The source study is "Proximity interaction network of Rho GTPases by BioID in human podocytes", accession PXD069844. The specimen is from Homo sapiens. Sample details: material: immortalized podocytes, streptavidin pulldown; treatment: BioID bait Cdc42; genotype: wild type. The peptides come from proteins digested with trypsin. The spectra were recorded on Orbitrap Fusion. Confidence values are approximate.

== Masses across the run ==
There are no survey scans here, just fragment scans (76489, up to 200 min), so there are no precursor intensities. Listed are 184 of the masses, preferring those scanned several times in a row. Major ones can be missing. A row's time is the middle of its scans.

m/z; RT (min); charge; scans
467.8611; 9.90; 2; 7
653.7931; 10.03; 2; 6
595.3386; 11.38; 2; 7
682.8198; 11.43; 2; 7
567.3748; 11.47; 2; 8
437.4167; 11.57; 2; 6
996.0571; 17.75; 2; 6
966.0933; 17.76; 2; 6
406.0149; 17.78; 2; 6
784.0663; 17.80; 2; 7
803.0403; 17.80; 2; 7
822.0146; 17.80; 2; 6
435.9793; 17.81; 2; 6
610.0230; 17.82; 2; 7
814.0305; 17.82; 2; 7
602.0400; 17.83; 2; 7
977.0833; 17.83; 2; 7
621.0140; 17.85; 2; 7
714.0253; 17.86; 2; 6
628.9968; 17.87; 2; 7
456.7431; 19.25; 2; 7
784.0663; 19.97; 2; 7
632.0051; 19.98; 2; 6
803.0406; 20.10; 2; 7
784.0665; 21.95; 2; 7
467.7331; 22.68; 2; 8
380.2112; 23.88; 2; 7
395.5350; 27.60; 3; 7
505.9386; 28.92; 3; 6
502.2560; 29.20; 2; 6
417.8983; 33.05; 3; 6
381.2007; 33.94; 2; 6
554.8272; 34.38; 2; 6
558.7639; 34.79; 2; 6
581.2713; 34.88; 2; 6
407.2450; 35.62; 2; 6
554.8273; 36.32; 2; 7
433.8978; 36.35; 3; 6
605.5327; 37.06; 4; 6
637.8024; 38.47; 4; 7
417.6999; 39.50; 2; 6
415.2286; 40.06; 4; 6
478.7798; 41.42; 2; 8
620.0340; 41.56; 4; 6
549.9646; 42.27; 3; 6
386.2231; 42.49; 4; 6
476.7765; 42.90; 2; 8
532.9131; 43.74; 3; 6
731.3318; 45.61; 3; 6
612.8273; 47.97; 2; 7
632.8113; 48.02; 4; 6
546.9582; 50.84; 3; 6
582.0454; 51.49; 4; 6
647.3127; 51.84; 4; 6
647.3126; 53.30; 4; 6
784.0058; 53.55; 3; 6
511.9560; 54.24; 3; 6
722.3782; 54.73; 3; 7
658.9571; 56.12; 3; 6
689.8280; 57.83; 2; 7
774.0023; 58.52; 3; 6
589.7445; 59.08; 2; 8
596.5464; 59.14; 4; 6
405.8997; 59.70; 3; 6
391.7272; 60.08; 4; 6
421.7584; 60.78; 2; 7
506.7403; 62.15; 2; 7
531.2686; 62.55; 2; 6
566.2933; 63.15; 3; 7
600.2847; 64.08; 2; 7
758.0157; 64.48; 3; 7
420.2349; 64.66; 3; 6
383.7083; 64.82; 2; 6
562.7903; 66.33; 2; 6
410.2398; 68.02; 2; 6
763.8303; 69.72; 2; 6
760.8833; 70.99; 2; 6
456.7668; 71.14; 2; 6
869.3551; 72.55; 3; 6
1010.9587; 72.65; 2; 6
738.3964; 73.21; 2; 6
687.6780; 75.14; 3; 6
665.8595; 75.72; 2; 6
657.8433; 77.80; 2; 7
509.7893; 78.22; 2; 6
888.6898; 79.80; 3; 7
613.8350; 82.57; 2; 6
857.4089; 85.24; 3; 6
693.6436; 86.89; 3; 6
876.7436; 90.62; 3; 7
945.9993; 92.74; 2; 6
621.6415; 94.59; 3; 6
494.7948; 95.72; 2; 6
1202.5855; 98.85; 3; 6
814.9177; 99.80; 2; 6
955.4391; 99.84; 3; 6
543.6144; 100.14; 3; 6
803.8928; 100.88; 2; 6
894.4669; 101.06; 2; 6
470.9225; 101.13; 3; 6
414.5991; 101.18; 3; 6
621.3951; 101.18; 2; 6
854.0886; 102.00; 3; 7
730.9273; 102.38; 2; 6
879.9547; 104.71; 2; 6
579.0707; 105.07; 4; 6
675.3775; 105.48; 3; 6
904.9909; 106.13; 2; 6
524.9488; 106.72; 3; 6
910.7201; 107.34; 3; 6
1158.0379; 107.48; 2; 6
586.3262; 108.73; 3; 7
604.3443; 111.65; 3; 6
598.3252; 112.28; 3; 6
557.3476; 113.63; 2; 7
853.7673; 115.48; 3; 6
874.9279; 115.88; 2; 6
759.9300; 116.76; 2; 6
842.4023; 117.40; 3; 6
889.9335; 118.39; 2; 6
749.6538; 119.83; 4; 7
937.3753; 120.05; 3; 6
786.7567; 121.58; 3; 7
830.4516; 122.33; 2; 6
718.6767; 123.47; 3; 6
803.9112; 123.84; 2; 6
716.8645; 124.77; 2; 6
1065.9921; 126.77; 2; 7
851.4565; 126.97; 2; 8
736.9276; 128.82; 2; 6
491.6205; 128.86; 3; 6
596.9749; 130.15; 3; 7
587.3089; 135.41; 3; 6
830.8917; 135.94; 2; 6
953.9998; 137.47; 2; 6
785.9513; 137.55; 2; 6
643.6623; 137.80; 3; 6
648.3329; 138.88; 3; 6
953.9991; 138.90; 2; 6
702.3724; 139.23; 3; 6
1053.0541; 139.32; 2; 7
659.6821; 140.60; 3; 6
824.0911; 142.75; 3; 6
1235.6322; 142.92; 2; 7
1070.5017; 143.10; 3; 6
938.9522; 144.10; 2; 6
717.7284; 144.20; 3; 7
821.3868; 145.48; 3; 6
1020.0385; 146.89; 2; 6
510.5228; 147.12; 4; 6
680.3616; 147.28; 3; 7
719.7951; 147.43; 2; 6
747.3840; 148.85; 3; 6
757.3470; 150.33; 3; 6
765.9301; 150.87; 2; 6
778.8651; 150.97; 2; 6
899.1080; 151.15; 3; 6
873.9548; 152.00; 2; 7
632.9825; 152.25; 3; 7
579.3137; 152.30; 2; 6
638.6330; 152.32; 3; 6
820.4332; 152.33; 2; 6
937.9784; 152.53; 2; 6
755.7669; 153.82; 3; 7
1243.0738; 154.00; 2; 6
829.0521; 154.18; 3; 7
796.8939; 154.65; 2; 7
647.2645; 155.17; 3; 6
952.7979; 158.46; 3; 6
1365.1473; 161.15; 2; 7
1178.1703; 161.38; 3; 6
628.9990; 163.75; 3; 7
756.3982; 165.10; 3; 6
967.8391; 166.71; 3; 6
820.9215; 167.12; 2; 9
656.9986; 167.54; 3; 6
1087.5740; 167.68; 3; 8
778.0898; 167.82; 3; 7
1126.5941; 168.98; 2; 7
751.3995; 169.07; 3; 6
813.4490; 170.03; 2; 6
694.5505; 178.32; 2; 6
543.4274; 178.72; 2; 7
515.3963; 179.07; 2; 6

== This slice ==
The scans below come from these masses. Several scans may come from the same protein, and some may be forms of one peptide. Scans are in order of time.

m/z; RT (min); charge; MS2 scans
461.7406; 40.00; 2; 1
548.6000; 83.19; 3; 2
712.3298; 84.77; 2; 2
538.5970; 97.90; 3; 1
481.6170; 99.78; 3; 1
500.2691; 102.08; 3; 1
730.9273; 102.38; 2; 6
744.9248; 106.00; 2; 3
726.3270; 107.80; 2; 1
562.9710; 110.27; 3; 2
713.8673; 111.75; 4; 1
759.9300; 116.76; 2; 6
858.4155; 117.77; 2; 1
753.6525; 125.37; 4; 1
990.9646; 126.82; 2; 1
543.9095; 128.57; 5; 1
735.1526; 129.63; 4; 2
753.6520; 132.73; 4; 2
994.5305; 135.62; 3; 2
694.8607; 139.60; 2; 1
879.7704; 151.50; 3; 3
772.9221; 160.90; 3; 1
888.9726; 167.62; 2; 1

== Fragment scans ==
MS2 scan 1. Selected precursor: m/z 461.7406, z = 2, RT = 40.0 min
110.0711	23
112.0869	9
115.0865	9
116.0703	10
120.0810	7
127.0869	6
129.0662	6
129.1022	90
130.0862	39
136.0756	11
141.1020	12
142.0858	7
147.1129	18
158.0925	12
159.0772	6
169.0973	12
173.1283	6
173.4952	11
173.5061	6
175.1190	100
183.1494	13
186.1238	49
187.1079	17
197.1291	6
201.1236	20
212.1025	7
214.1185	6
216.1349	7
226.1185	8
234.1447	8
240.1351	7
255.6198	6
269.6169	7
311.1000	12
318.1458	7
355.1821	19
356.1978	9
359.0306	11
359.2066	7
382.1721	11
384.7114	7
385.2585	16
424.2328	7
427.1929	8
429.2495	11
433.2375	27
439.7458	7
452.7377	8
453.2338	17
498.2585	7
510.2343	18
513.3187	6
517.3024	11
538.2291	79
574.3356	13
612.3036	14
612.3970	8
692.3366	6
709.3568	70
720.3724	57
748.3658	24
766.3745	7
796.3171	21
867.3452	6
Best match: unassigned

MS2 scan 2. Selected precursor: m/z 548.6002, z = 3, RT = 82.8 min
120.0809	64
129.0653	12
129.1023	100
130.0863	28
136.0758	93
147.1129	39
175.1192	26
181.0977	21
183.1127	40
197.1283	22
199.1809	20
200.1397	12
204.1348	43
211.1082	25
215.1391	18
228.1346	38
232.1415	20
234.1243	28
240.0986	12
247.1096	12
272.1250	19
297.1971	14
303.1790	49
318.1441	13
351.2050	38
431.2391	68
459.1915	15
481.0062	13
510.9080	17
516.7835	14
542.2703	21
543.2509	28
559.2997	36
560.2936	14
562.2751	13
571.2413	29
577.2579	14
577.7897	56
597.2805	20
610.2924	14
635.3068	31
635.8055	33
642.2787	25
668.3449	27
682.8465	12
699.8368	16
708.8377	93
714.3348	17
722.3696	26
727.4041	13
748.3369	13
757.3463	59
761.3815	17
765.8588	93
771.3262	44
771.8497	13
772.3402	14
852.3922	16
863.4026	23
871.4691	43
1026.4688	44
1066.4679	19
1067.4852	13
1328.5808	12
Best match: none found

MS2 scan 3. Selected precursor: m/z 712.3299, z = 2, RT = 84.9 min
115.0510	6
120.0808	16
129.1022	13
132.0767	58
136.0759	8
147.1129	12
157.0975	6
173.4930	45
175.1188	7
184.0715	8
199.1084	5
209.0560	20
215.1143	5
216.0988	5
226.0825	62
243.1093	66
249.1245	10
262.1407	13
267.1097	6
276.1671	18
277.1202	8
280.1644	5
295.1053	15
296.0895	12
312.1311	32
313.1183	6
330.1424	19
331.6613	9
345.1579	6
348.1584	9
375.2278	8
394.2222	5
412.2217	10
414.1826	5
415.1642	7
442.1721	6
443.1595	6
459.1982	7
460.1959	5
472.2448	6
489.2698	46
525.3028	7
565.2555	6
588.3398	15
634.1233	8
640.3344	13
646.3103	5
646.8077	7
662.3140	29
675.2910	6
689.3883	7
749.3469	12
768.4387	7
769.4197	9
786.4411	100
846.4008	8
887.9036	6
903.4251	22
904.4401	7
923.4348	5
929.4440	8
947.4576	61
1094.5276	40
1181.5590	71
Best match: NQSFC[Carboxymethyl]PTVNLDK, 0.99
Protein: Large ribosomal subunit protein uL15 (RPL27A, P46776)
Peak assignments:
120.08 → imm F
129.10 → y1-H2O
147.11 → y1
199.11 → int. PT
215.11 → a2
216.10 → int. QS
226.08 → b2-NH3
243.11 → b2
262.14 → y2
312.13 → b3-H2O
313.12 → b3-NH3
330.14 → b3
375.23 → y3
412.22 → int. PTVN
459.20 → b4-H2O
472.24 → y4-NH3
489.27 → y4
525.30 → int. PTVNL
588.34 → y5
640.33 → int. PTVNLD
646.31 → y11-H2O²⁺
646.81 → y11-H2O²⁺ isotope
689.39 → y6
769.42 → y7-NH3
786.44 → y7
929.44 → y8-H2O
947.46 → y8
1094.53 → y9
1181.56 → y10

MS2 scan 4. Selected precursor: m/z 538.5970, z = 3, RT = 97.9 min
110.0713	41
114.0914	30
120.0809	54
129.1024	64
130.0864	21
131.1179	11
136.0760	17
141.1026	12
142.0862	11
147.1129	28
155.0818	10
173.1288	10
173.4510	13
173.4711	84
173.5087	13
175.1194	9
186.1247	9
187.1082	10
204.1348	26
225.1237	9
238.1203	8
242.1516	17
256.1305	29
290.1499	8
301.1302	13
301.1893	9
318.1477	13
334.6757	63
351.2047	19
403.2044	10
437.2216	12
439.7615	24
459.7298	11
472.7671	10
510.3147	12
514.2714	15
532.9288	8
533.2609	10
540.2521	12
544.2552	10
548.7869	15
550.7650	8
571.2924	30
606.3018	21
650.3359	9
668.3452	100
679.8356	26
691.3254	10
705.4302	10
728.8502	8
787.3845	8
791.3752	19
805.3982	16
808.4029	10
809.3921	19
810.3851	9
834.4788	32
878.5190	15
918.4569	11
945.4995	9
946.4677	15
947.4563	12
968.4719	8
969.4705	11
Best match: [Formyl]-INFDKYHPGYFGK, 0.90
Protein: Large ribosomal subunit protein uL15 (RPL27A, P46776)
Peak assignments:
110.07 → imm H
114.09 → a1
120.08 → imm F
129.10 → y1-H2O
130.09 → y1-NH3
136.08 → imm Y
142.09 → b1
147.11 → y1
155.08 → int. PG
186.12 → y2-H2O
187.11 → y2-NH3
204.13 → y2
238.12 → b2-H2O
256.13 → b2
301.13 → int. YH
318.15 → int. PGY
334.68 → y6²⁺
351.20 → y3
403.20 → b3
514.27 → y4
532.93 → parent-NH3³⁺
533.26 → parent-NH3³⁺ isotope
544.26 → int. DKYH
548.79 → y9²⁺
550.77 → b9²⁺
571.29 → y5
606.30 → y10²⁺
668.35 → y6
679.84 → y11²⁺
791.38 → b6-H2O
805.40 → y7
809.39 → b6
968.47 → y8

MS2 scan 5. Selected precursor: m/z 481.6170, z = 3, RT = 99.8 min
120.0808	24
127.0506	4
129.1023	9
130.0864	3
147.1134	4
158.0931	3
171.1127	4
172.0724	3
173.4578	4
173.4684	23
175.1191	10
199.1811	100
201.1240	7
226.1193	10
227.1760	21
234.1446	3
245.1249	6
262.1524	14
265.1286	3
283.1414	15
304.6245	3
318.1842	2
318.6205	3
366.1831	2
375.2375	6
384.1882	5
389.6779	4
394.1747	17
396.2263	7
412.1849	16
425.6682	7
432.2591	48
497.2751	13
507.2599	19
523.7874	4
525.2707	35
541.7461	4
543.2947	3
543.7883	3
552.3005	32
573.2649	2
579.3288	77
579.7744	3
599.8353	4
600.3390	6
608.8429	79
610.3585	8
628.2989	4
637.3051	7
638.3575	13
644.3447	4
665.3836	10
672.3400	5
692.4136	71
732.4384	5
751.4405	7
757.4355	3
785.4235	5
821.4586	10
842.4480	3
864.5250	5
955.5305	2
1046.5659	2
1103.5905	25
Best match: LIIGD[Dehydrated]KEIFGISR, 0.90
Protein: Bifunctional ligase/repressor BirA (birA, P06709, Escherichia coli), a common contaminant
Peak assignments:
120.08 → imm F
158.09 → y1-NH3
171.11 → int. IG
175.12 → y1
199.18 → a2
201.12 → int. IS
226.12 → int. D[Dehydrated]K
227.18 → b2
245.12 → y2-NH3
262.15 → y2
283.14 → int. GD[Dehydrated]K
318.18 → int. IFG
375.24 → y3
396.23 → int. IGD[Dehydrated]K
412.18 → int. GD[Dehydrated]KE
432.26 → y4
523.79 → y9²⁺
543.29 → y10-H2O²⁺
543.79 → y10-NH3²⁺
552.30 → y10²⁺
579.33 → y5
599.84 → y11-H2O²⁺
608.84 → y11²⁺
665.38 → y12²⁺
692.41 → y6
751.44 → b7
821.46 → y7
864.53 → b8
1046.57 → y9
1103.59 → y10

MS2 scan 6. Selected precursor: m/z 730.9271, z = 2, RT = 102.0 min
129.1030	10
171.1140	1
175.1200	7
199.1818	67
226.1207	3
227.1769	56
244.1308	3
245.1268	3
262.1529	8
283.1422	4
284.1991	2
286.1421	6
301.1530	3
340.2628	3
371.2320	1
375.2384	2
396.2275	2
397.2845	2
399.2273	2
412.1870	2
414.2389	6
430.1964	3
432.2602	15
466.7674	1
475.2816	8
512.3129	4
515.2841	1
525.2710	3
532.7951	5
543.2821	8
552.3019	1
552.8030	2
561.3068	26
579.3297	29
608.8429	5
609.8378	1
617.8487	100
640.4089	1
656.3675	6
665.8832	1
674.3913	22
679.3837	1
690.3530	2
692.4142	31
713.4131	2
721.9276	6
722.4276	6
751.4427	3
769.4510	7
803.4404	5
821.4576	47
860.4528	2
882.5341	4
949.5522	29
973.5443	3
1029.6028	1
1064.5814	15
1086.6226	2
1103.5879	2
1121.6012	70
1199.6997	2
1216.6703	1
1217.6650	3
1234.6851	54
Against scan 5, the neutral mass is about 18.01 Da heavier. The peaks in common include that scan's b2, y1, y2, y3, y4, y5, y6 and y7. Shifted by that mass, divided by the ion's charge: that scan's b7 to 769.45, b8 to 882.53, y9 to 1064.58, y9²⁺ to 532.80, y10 to 1121.60.
Best match: LIIGDKEIFGISR, 0.99
Protein: Bifunctional ligase/repressor BirA (birA, P06709, Escherichia coli), a common contaminant
Peak assignments:
171.11 → int. IG
175.12 → y1
199.18 → a2
227.18 → b2
244.13 → int. DK
245.13 → y2-NH3
262.15 → y2
284.20 → int. IIG
286.14 → int. IGD
301.15 → int. GDK
340.26 → b3
371.23 → int. KEI
375.24 → y3
397.28 → b4
399.23 → int. IIGD
414.24 → int. IGDK
430.20 → int. GDKE
432.26 → y4
466.77 → y8-NH3²⁺
475.28 → y8²⁺
512.31 → b5
532.80 → y9²⁺
552.30 → y10-H2O²⁺
552.80 → y10-H2O²⁺ isotope
561.31 → y10²⁺
579.33 → y5
608.84 → y11-H2O²⁺
617.85 → y11²⁺
640.41 → b6
665.88 → y12-NH3²⁺
674.39 → y12²⁺
692.41 → y6
721.93 → parent-H2O²⁺
722.43 → parent-NH3²⁺
751.44 → b7-H2O
769.45 → b7
803.44 → y7-H2O
821.46 → y7
882.53 → b8
949.55 → y8
1029.60 → b9
1064.58 → y9
1086.62 → b10
1103.59 → y10-H2O
1121.60 → y10
1216.67 → y11-H2O
1217.67 → y11-NH3
1234.69 → y11

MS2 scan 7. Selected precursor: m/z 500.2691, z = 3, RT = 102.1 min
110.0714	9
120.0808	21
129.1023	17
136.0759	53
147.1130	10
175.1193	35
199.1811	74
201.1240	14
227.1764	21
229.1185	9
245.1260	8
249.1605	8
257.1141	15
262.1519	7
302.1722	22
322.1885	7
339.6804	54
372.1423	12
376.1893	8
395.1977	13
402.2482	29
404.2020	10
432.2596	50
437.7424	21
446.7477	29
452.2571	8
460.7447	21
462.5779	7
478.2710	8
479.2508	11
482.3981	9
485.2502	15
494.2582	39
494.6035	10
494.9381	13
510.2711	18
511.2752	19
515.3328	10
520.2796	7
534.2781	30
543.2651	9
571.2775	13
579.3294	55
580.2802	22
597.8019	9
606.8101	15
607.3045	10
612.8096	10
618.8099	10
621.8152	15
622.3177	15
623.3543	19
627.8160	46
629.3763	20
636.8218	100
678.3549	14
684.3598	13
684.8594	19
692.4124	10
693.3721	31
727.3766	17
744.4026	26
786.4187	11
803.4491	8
Against scan 6, the neutral mass is about 37.95 Da heavier. Recurring here: that scan's b2, y1, y2, y4, y5 and y6. Shifted by that mass, divided by the ion's charge: scan 6's b6 to 678.35, y10²⁺ to 580.28, y11²⁺ to 636.82.
Best match: LIIGDKEIFGISR plus a calcium ion in place of two protons (+37.947 Da), site not determined, 0.90
Protein: Bifunctional ligase/repressor BirA (birA, P06709, Escherichia coli), a common contaminant
Peak assignments:
120.08 → imm F
175.12 → y1
199.18 → a2
201.12 → int. IS
227.18 → b2
245.13 → y2-NH3
262.15 → y2
339.68 → b6²⁺
395.20 → b7-H2O²⁺
404.20 → b7²⁺
432.26 → y4
460.74 → b8²⁺
462.58 → y12³⁺
494.60 → parent-NH3³⁺
494.94 → parent-NH3³⁺ isotope
534.28 → b9²⁺
571.28 → y10-H2O²⁺
579.33 → y5
580.28 → y10²⁺
627.82 → y11-H2O²⁺
636.82 → y11²⁺
678.35 → b6
684.36 → y12-H2O²⁺
684.86 → y12-H2O²⁺ isotope
692.41 → y6
803.45 → y7-H2O

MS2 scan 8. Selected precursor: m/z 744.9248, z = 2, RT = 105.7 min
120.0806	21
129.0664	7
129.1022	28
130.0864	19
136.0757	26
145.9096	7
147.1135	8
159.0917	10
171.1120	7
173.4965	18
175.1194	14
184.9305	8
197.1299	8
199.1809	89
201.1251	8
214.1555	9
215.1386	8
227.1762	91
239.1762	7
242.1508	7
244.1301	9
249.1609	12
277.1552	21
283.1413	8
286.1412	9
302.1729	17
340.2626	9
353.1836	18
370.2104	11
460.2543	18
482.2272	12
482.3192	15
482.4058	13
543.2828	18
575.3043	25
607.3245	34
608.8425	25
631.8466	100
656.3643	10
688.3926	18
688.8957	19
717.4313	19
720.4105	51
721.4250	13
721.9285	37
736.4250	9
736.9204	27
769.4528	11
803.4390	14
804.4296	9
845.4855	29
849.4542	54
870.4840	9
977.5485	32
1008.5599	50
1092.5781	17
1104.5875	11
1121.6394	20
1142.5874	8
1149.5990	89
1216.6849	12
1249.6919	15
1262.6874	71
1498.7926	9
Relative to scan 6, this peptide measures about 28.00 Da heavier. Recurring here: scan 6's b2, b3, b7 and y1. Moved by the same mass: that scan's y4 to 460.25, y5 to 607.32, y6 to 720.41, y7 to 849.45, y8 to 977.55.
Best match: LIIGDKEIFGIS[Formyl]R, 0.85; or something else, 0.15
Protein: Bifunctional ligase/repressor BirA (birA, P06709, Escherichia coli), a common contaminant
Peak assignments:
120.08 → imm F
175.12 → y1
199.18 → a2
227.18 → b2
244.13 → int. DK
286.14 → int. IGD
340.26 → b3
460.25 → y4
575.30 → y10²⁺
607.32 → y5
631.85 → y11²⁺
688.39 → y12²⁺
688.90 → y12²⁺ isotope
720.41 → y6
736.43 → parent-NH3²⁺
769.45 → b7
849.45 → y7
977.55 → y8
1092.58 → y9
1149.60 → y10
1262.69 → y11

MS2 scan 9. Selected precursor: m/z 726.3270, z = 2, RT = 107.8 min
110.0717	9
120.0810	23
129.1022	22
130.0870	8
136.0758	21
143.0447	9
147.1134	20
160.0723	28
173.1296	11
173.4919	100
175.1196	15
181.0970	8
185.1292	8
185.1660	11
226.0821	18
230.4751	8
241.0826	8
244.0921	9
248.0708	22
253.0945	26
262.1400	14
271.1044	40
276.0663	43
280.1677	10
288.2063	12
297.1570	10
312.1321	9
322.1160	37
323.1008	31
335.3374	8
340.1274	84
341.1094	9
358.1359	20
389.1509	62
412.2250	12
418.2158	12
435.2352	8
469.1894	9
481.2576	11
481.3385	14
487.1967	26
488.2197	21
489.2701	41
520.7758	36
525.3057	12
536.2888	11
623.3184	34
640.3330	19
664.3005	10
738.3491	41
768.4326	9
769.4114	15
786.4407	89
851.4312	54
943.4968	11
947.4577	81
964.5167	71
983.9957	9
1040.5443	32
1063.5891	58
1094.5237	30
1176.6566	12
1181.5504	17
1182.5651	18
Against scan 3, the neutral mass is about 27.99 Da heavier. Shared peaks include that scan's y1, y2, y4, y7, y8, y9 and y10. Moved by the same mass: that scan's b2 to 271.10, b3 to 358.14.
Best match: [Formyl]-NQSFC[Carboxymethyl]PTVNLDK, 0.90
Protein: Large ribosomal subunit protein uL15 (RPL27A, P46776)
Peak assignments:
120.08 → imm F
129.10 → y1-H2O
130.09 → y1-NH3
143.04 → b1
147.11 → y1
253.09 → b2-H2O
262.14 → y2
271.10 → b2
340.13 → b3-H2O
341.11 → b3-NH3
358.14 → b3
487.20 → b4-H2O
489.27 → y4
525.31 → int. PTVNL
640.33 → int. PTVNLD
768.43 → y7-H2O
769.41 → y7-NH3
786.44 → y7
947.46 → y8
1094.52 → y9
1181.55 → y10

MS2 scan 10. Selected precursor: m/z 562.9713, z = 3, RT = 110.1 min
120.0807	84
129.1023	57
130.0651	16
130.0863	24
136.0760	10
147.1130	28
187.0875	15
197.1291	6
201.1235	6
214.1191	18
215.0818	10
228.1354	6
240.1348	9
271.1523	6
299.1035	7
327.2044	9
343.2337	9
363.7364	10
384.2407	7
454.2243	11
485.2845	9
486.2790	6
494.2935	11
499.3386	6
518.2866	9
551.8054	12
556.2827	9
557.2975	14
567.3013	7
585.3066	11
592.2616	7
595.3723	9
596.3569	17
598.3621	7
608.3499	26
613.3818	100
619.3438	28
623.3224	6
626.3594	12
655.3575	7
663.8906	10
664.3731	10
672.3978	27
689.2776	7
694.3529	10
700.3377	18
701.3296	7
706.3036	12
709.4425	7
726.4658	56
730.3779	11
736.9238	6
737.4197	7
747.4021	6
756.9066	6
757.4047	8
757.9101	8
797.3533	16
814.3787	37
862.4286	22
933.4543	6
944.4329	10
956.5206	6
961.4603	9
Best match: [Formyl]-WEKLDNFINRPVK, 0.90
Protein: Bifunctional ligase/repressor BirA (birA, P06709, Escherichia coli), a common contaminant
Peak assignments:
120.08 → imm F
129.10 → y1-H2O
130.09 → y1-NH3
147.11 → y1
187.09 → a1
197.13 → int. PV
215.08 → b1
228.14 → int. IN
271.15 → int. NR
343.23 → y3
363.74 → y6²⁺
384.24 → int. INR
494.29 → y8²⁺
499.34 → y4
551.81 → y9²⁺
557.30 → parent-NH3³⁺
567.30 → b4-H2O
585.31 → b4
596.36 → y5-NH3
608.35 → y10²⁺
613.38 → y5
663.89 → y11-NH3²⁺
672.40 → y11²⁺
700.34 → b5
709.44 → y6-NH3
726.47 → y6
736.92 → y12²⁺
737.42 → y12²⁺ isotope
797.35 → b6-NH3
814.38 → b6

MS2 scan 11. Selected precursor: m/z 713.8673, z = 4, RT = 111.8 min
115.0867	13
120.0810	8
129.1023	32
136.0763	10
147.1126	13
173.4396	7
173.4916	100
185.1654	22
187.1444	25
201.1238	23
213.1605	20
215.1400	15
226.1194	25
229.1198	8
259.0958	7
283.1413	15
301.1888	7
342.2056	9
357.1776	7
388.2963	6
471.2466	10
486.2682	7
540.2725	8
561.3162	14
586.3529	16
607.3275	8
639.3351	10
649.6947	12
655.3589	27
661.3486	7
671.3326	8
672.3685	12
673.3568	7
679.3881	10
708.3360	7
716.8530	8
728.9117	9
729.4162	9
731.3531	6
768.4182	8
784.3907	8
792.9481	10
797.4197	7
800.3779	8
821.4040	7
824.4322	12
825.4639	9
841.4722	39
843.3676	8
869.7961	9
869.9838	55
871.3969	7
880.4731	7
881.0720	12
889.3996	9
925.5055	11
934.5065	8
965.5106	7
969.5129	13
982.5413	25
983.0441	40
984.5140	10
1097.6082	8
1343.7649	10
Best match: VLEEVC[Carboxymethyl]ASPQGPGALFVQSHLEDLKK, 0.90
Protein: RRP12-like protein (RRP12, Q5JTH9)
Peak assignments:
120.08 → imm F
129.10 → y1-H2O
147.11 → y1
185.17 → a2
213.16 → b2
226.12 → int. PGA
283.14 → int. PQG
342.21 → b3
388.30 → y3
471.25 → b4
486.27 → y12³⁺
561.32 → y15³⁺
655.36 → y18³⁺
672.37 → y11²⁺
728.91 → y12²⁺
729.42 → y12²⁺ isotope
792.95 → y14²⁺
841.47 → y15²⁺
869.98 → y16²⁺
871.40 → b8-H2O
889.40 → b8
925.51 → y17-NH3²⁺
982.54 → y18²⁺
983.04 → y18²⁺ isotope
1097.61 → y9

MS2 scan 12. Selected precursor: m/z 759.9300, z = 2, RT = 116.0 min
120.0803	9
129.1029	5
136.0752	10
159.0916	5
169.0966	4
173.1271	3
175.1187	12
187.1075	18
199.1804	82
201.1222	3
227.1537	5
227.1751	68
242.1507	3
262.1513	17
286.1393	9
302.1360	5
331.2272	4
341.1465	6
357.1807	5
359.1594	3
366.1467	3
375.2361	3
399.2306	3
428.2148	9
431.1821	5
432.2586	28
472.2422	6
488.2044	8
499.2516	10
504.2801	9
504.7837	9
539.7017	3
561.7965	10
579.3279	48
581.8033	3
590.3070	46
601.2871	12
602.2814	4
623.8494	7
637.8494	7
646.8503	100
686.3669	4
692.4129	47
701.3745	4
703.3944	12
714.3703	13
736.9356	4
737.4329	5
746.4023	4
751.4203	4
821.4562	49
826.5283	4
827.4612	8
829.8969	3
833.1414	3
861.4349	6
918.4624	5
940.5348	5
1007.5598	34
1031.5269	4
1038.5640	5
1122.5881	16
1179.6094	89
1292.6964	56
Compared with scan 6, this peptide measures about 58.01 Da heavier. The peaks in common include scan 6's b2, y1, y2, y3, y4, y5, y6 and y7. Shifted by that mass, divided by the ion's charge: that scan's b7 to 827.46, b8 to 940.53, y8 to 1007.56, y8²⁺ to 504.28, y9 to 1122.59.
Best match: LIIGDK[Carboxymethyl]EIFGISR, 0.75; or something else, 0.25
Protein: Bifunctional ligase/repressor BirA (birA, P06709, Escherichia coli), a common contaminant, if the peptide is right
Peak assignments:
120.08 → imm F
175.12 → y1
199.18 → a2
227.18 → b2
262.15 → y2
286.14 → int. IGD
302.14 → int. DK[Carboxymethyl]
359.16 → int. GDK[Carboxymethyl]
375.24 → y3
431.18 → int. DK[Carboxymethyl]E
432.26 → y4
472.24 → int. IGDK[Carboxymethyl]
488.20 → int. GDK[Carboxymethyl]E
504.28 → y8²⁺
504.78 → y8²⁺ isotope
561.80 → y9²⁺
579.33 → y5
581.80 → y10-NH3²⁺
590.31 → y10²⁺
637.85 → y11-H2O²⁺
646.85 → y11²⁺
692.41 → y6
703.39 → y12²⁺
751.42 → parent-NH3²⁺
821.46 → y7
827.46 → b7
940.53 → b8
1007.56 → y8
1122.59 → y9
1179.61 → y10
1292.70 → y11

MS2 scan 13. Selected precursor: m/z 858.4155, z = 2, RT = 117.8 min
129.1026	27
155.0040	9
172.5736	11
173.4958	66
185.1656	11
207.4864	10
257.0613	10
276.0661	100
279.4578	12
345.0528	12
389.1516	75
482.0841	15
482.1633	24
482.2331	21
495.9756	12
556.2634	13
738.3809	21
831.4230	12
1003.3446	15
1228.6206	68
Best match: C[Carboxymethyl]NLVPTDEITVYYK, 0.60; or something else, 0.40
Protein: Isoleucine--tRNA ligase, cytoplasmic (IARS1, P41252), if the peptide is right
Peak assignments:
129.10 → y1-H2O
276.07 → b2
389.15 → b3
556.26 → int. PTDEI
1228.62 → y10

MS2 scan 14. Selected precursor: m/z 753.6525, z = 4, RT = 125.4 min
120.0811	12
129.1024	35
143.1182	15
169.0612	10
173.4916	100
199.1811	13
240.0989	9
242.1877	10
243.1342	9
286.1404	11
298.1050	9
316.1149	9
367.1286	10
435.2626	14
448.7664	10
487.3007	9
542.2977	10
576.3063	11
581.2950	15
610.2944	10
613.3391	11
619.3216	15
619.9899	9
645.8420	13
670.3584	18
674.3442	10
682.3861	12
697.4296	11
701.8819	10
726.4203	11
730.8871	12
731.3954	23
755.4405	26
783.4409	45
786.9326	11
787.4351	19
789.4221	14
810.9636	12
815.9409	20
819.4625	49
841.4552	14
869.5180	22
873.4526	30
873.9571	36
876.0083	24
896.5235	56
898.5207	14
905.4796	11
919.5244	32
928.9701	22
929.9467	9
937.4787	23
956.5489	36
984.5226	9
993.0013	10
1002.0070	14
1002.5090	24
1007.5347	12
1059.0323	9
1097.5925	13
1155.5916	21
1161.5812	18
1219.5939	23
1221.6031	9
Best match: unknown

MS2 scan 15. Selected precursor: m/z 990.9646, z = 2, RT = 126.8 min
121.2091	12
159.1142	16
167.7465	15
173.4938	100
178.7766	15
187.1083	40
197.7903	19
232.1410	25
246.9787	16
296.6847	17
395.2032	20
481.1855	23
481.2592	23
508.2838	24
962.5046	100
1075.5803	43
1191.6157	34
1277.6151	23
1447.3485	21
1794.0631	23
Best match: SVVC[Carboxymethyl]QESDLPDELLYGR, 0.90
Protein: LanC-like protein 2 (LANCL2, Q9NS86)
Peak assignments:
159.11 → a2
187.11 → b2
232.14 → y2
395.20 → y3
508.28 → y4
962.50 → y8
1075.58 → y9
1277.62 → y11

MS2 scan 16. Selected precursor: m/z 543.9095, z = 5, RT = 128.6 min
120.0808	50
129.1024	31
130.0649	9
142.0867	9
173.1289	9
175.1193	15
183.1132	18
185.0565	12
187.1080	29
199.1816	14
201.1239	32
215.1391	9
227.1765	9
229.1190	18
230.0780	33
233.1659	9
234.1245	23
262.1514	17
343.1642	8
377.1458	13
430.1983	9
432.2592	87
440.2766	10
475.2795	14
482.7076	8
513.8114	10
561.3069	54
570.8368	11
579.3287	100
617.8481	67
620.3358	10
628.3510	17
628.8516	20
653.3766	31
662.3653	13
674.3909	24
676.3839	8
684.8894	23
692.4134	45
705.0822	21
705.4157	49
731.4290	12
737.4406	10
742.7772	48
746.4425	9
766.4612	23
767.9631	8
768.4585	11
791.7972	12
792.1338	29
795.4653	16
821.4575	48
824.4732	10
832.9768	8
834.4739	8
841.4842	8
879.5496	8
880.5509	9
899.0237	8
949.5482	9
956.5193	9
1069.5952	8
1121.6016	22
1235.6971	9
Compared with scan 6, this peptide measures about 1254.67 Da heavier. The peaks in common include scan 6's y6, y7, y8, y8²⁺, y10, y10²⁺, y11²⁺ and y12²⁺.
Best match: LDNFINRPVK[Carboxymethyl]LIIGDKEIFGISR, 0.70; or something else, 0.30
Protein: Bifunctional ligase/repressor BirA (birA, P06709, Escherichia coli), a common contaminant, if the peptide is right
Peak assignments:
120.08 → imm F
175.12 → y1
199.18 → int. LI-CO
201.12 → a2
227.18 → int. LI
229.12 → b2
230.08 → int. DN
262.15 → y2
343.16 → b3
377.15 → int. DNF
430.20 → int. GDKE
432.26 → y4
475.28 → y8²⁺
561.31 → y10²⁺
579.33 → y5
617.85 → y11²⁺
628.35 → b10²⁺
628.85 → b10²⁺ isotope
674.39 → y12²⁺
676.38 → b11-NH3²⁺
684.89 → b11²⁺
692.41 → y6
705.08 → y18³⁺
705.42 → y18³⁺ isotope
742.78 → y19³⁺
791.80 → y20³⁺
792.13 → y20³⁺ isotope
821.46 → y7
949.55 → y8
1069.60 → b9
1121.60 → y10
1235.70 → y21-NH3²⁺

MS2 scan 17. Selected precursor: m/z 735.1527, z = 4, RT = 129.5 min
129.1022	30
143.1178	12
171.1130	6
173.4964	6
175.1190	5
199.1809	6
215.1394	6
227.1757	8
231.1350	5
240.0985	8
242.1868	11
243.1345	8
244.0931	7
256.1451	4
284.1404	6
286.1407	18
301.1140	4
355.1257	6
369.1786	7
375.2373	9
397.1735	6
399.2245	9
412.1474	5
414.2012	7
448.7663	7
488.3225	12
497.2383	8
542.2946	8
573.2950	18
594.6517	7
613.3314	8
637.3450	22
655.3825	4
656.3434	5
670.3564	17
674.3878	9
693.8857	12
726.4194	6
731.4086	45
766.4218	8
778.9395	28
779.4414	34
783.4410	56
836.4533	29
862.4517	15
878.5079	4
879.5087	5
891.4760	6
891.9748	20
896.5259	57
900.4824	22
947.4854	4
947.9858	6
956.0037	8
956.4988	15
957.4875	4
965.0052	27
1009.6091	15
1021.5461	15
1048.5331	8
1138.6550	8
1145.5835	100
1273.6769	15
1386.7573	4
Best match: GIDKQGALLLEQDGIIKPWMGGEISLR, 0.99
Protein: Bifunctional ligase/repressor BirA (birA, P06709, Escherichia coli), a common contaminant
Peak assignments:
143.12 → a2
171.11 → b2
175.12 → y1
199.18 → int. LL-CO
215.14 → int. LE-CO
227.18 → int. LL
242.19 → int. IK
243.13 → int. LE
244.09 → int. QD
256.15 → int. PW-CO
284.14 → int. PW
286.14 → b3
301.11 → int. QDG
375.24 → y3
399.22 → int. DGII
414.20 → int. QDGI
448.77 → b9²⁺
488.32 → y4
542.29 → b5
573.30 → y10²⁺
637.35 → y11²⁺
670.36 → b7
674.39 → y6
693.89 → y12²⁺
731.41 → y7
778.94 → y14²⁺
779.44 → y14²⁺ isotope
783.44 → b8
836.45 → y15²⁺
862.45 → y8
878.51 → b9-H2O
891.48 → y16-H2O²⁺
891.97 → y16-NH3²⁺
896.53 → b9
900.48 → y16²⁺
956.00 → y17-H2O²⁺
956.50 → y17-NH3²⁺
965.01 → y17²⁺
1009.61 → b10
1021.55 → y18²⁺
1048.53 → y9
1138.66 → b11
1145.58 → y10
1273.68 → y11
1386.76 → y12

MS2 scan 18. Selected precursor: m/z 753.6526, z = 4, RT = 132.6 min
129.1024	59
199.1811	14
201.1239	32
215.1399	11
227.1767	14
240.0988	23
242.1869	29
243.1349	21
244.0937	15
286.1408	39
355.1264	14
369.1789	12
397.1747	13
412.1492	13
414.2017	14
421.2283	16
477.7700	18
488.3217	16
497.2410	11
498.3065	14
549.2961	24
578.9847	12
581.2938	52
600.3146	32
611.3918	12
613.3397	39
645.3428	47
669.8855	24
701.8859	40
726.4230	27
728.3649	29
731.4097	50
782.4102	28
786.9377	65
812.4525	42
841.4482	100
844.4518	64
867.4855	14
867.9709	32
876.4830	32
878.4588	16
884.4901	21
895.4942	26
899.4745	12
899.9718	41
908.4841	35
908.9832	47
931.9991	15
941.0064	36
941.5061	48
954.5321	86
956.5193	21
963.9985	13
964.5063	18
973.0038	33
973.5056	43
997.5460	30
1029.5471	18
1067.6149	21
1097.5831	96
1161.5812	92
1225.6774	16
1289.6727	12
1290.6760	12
Relative to scan 17, this peptide measures about 74.00 Da heavier. Shared peaks include scan 17's b3, y4 and y7.
Best match: GIDK[Carboxymethyl]QGALLLEQDGIIKPWM[Oxidation]GGEISLR, 0.70; or something else, 0.30
Protein: Bifunctional ligase/repressor BirA (birA, P06709, Escherichia coli), a common contaminant, if the peptide is right
Peak assignments:
199.18 → int. LL-CO
201.12 → int. IS
215.14 → int. LE-CO
227.18 → int. LL
242.19 → int. IK
243.13 → int. LE
244.09 → int. QD
286.14 → b3
414.20 → int. QDGI
421.23 → b8²⁺
477.77 → b9²⁺
488.32 → y4
549.30 → y10-CH4SO²⁺
581.29 → y10²⁺
613.34 → y11-CH4SO²⁺
645.34 → y11²⁺
669.89 → y12-CH4SO²⁺
701.89 → y12²⁺
728.36 → b7
731.41 → y7
786.94 → y14²⁺
812.45 → y15-CH4SO²⁺
841.45 → b8
844.45 → y15²⁺
876.48 → y16-CH4SO²⁺
899.47 → y16-H2O²⁺
899.97 → y16-NH3²⁺
908.48 → y16²⁺
908.98 → y16²⁺ isotope
941.01 → y17-CH4SO²⁺
941.51 → y17-CH4SO²⁺ isotope
954.53 → b9
964.00 → y17-H2O²⁺
964.51 → y17-H2O²⁺ isotope
973.00 → y17²⁺
973.51 → y17²⁺ isotope
997.55 → y18-CH4SO²⁺
1029.55 → y18²⁺
1067.61 → b10
1097.58 → y10-CH4SO
1161.58 → y10
1225.68 → y11-CH4SO
1289.67 → y11
1290.68 → y11 isotope

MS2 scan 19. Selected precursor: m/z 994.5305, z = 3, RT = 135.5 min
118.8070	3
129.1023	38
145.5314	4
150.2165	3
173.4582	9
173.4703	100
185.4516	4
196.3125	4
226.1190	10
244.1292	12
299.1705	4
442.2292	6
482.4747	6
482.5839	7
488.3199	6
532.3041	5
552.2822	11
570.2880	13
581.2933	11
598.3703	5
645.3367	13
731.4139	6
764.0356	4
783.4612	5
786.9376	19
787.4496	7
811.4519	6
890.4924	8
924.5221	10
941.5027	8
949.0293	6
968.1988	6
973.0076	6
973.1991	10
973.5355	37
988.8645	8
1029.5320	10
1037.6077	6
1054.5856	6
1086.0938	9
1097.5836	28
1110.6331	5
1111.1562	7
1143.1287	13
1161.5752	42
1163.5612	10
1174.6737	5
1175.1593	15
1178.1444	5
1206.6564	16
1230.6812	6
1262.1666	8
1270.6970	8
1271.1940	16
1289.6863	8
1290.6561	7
Best match: [Formyl]-GIDKQGALLLEQDGIIKPWM[Oxidation]GGEISLR, 0.35; or something else, 0.65
Protein: Bifunctional ligase/repressor BirA (birA, P06709, Escherichia coli), a common contaminant, if the peptide is right
Peak assignments:
442.23 → b4
488.32 → y4
552.28 → b5-H2O
570.29 → b5
581.29 → y10²⁺
645.34 → y11²⁺
731.41 → y7
786.94 → y14²⁺
811.45 → b8
924.52 → b9
973.01 → y17²⁺
973.20 → parent-CH4SO³⁺
988.86 → parent-NH3³⁺
1029.53 → y18²⁺
1037.61 → b10
1086.09 → y19²⁺
1097.58 → y10-CH4SO
1161.58 → y10
1178.14 → y21²⁺
1206.66 → y22²⁺
1262.17 → y23-NH3²⁺
1270.70 → y23²⁺
1271.19 → y23²⁺ isotope
1289.69 → y11

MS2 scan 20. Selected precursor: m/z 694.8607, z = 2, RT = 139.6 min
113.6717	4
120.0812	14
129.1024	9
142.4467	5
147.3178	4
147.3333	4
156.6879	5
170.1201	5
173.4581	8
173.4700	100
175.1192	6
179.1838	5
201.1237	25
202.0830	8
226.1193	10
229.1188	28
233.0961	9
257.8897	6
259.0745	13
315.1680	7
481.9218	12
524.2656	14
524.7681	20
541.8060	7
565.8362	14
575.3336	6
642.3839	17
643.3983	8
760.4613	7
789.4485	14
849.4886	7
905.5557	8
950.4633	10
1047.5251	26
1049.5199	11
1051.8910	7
Best match: DLLPC[Carboxymethyl]FPEGLVK, 0.90
Protein: RRP12-like protein (RRP12, Q5JTH9)
Peak assignments:
120.08 → imm F
129.10 → y1-H2O
201.12 → a2
229.12 → b2
524.27 → y9²⁺
642.38 → y6
789.45 → y7
950.46 → y8
1047.53 → y9

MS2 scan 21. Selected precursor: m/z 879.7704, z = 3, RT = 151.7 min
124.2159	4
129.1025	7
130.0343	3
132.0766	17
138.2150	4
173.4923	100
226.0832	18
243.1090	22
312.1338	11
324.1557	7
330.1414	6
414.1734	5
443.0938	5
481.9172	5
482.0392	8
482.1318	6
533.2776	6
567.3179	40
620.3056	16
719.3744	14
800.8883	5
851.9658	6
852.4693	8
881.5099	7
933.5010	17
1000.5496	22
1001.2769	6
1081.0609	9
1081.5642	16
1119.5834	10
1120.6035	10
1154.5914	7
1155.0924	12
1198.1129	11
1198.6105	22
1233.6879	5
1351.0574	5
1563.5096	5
Best match: NQSFC[Carboxymethyl]PTVNLDKLWTLVSEQTR, 0.90
Protein: Large ribosomal subunit protein uL15 (RPL27A, P46776)
Peak assignments:
226.08 → b2-NH3
243.11 → b2
312.13 → b3-H2O
330.14 → b3
533.28 → y4
620.31 → y5
719.37 → y6
851.97 → y14²⁺
852.47 → y14²⁺ isotope
933.50 → y8
1000.55 → y17²⁺
1081.06 → y18²⁺
1081.56 → y18²⁺ isotope
1119.58 → y9
1154.59 → y19²⁺
1155.09 → y19²⁺ isotope
1198.11 → y20²⁺
1198.61 → y20²⁺ isotope

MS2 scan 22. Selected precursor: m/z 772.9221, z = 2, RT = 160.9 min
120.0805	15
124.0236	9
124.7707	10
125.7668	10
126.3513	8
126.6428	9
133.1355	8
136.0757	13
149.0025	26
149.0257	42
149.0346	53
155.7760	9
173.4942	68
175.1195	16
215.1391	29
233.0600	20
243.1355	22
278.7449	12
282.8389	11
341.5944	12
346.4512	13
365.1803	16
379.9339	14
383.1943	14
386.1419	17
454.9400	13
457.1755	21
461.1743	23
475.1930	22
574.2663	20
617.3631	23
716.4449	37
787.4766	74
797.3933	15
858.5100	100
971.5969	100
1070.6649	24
Best match: EIC[Carboxymethyl]AVLAAVTEVIR, 0.99
Protein: RRP12-like protein (RRP12, Q5JTH9)
Peak assignments:
175.12 → y1
215.14 → a2
233.06 → int. C[Carboxymethyl]A
243.14 → b2
386.14 → b3-H2O
457.18 → b4-H2O
475.19 → b4
574.27 → b5
617.36 → y5
716.44 → y6
787.48 → y7
858.51 → y8
971.60 → y9
1070.66 → y10

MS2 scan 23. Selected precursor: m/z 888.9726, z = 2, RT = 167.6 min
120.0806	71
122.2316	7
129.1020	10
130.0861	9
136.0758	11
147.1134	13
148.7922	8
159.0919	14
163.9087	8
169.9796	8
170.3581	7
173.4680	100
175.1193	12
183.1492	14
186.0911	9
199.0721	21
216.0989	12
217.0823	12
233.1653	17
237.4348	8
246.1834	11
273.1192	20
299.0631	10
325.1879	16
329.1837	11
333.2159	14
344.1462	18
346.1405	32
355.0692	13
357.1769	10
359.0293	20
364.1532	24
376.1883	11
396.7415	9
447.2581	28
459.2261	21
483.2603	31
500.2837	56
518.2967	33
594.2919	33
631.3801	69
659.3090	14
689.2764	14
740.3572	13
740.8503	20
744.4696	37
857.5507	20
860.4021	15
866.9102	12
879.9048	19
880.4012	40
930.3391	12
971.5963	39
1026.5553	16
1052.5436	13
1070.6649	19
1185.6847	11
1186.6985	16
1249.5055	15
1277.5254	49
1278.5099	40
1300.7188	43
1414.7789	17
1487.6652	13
Best match: ESFLDDVNLILANSVK, 0.99
Protein: Transcription initiation factor TFIID subunit 1-like (TAF1L, Q8IZX4) (or a close relative)
Peak assignments:
120.08 → imm F
129.10 → y1-H2O
130.09 → y1-NH3
147.11 → y1
199.07 → b2-H2O
217.08 → b2
246.18 → y2
273.12 → int. ANS
333.22 → y3
344.15 → int. LDD
346.14 → b3-H2O
364.15 → b3
376.19 → int. FLD
447.26 → y4
459.23 → b4-H2O
500.28 → y5-H2O
518.30 → y5
631.38 → y6
689.28 → b6-H2O
744.47 → y7
857.55 → y8
971.60 → y9
1070.66 → y10
1185.68 → y11
1186.70 → y11 isotope
1300.72 → y12

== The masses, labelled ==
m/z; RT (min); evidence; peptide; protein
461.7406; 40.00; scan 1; no label; -
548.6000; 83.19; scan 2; no label; -
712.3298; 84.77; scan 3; NQSFC[Carboxymethyl]PTVNLDK; RPL27A
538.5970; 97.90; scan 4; [Formyl]-INFDKYHPGYFGK; RPL27A
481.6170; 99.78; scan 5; LIIGD[Dehydrated]KEIFGISR; birA of Escherichia coli, a contaminant
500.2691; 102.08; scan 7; LIIGDKEIFGISR with a calcium ion in place of two protons (+37.947 Da); the site is not settled; birA of Escherichia coli, a contaminant
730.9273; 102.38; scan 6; LIIGDKEIFGISR; birA of Escherichia coli, a contaminant
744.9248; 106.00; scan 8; LIIGDKEIFGIS[Formyl]R; birA of Escherichia coli, a contaminant
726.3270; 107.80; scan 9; [Formyl]-NQSFC[Carboxymethyl]PTVNLDK; RPL27A
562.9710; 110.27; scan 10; [Formyl]-WEKLDNFINRPVK; birA of Escherichia coli, a contaminant
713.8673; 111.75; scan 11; VLEEVC[Carboxymethyl]ASPQGPGALFVQSHLEDLKK; RRP12
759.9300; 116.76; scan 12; LIIGDK[Carboxymethyl]EIFGISR (uncertain); birA of Escherichia coli, a contaminant, if the peptide is right
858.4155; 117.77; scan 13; C[Carboxymethyl]NLVPTDEITVYYK (uncertain); IARS1, if the peptide is right
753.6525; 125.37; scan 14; no label; -
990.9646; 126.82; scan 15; SVVC[Carboxymethyl]QESDLPDELLYGR; LANCL2
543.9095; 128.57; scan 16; LDNFINRPVK[Carboxymethyl]LIIGDKEIFGISR (uncertain); birA of Escherichia coli, a contaminant, if the peptide is right
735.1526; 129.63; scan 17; GIDKQGALLLEQDGIIKPWMGGEISLR; birA of Escherichia coli, a contaminant
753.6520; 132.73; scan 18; GIDK[Carboxymethyl]QGALLLEQDGIIKPWM[Oxidation]GGEISLR (uncertain); birA of Escherichia coli, a contaminant, if the peptide is right
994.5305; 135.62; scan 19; [Formyl]-GIDKQGALLLEQDGIIKPWM[Oxidation]GGEISLR (only a guess); birA of Escherichia coli, a contaminant, if the peptide is right
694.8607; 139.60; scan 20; DLLPC[Carboxymethyl]FPEGLVK; RRP12
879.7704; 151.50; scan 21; NQSFC[Carboxymethyl]PTVNLDKLWTLVSEQTR; RPL27A
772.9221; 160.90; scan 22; EIC[Carboxymethyl]AVLAAVTEVIR; RRP12
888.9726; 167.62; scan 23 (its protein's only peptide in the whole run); ESFLDDVNLILANSVK; TAF1L (or a close relative) (rests on one peptide)

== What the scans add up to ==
- Scans 3, 4, 9 and 21: 3 peptides of Large ribosomal subunit protein uL15 (RPL27A, P46776). These scans cover residues 43-55 and 66-87 of its 148 residues.
- Scans 5, 6, 7, 8, 10 and 17: 3 peptides of Bifunctional ligase/repressor BirA (birA, P06709, Escherichia coli), a common contaminant. These scans cover residues 265-317 of its 321 residues. Scans 12, 16, 18 and 19 may belong here too.
- Scans 11, 20 and 22: 3 peptides of RRP12-like protein (RRP12, Q5JTH9). These scans cover residues 123-136, 313-324 and 794-819 of its 1297 residues.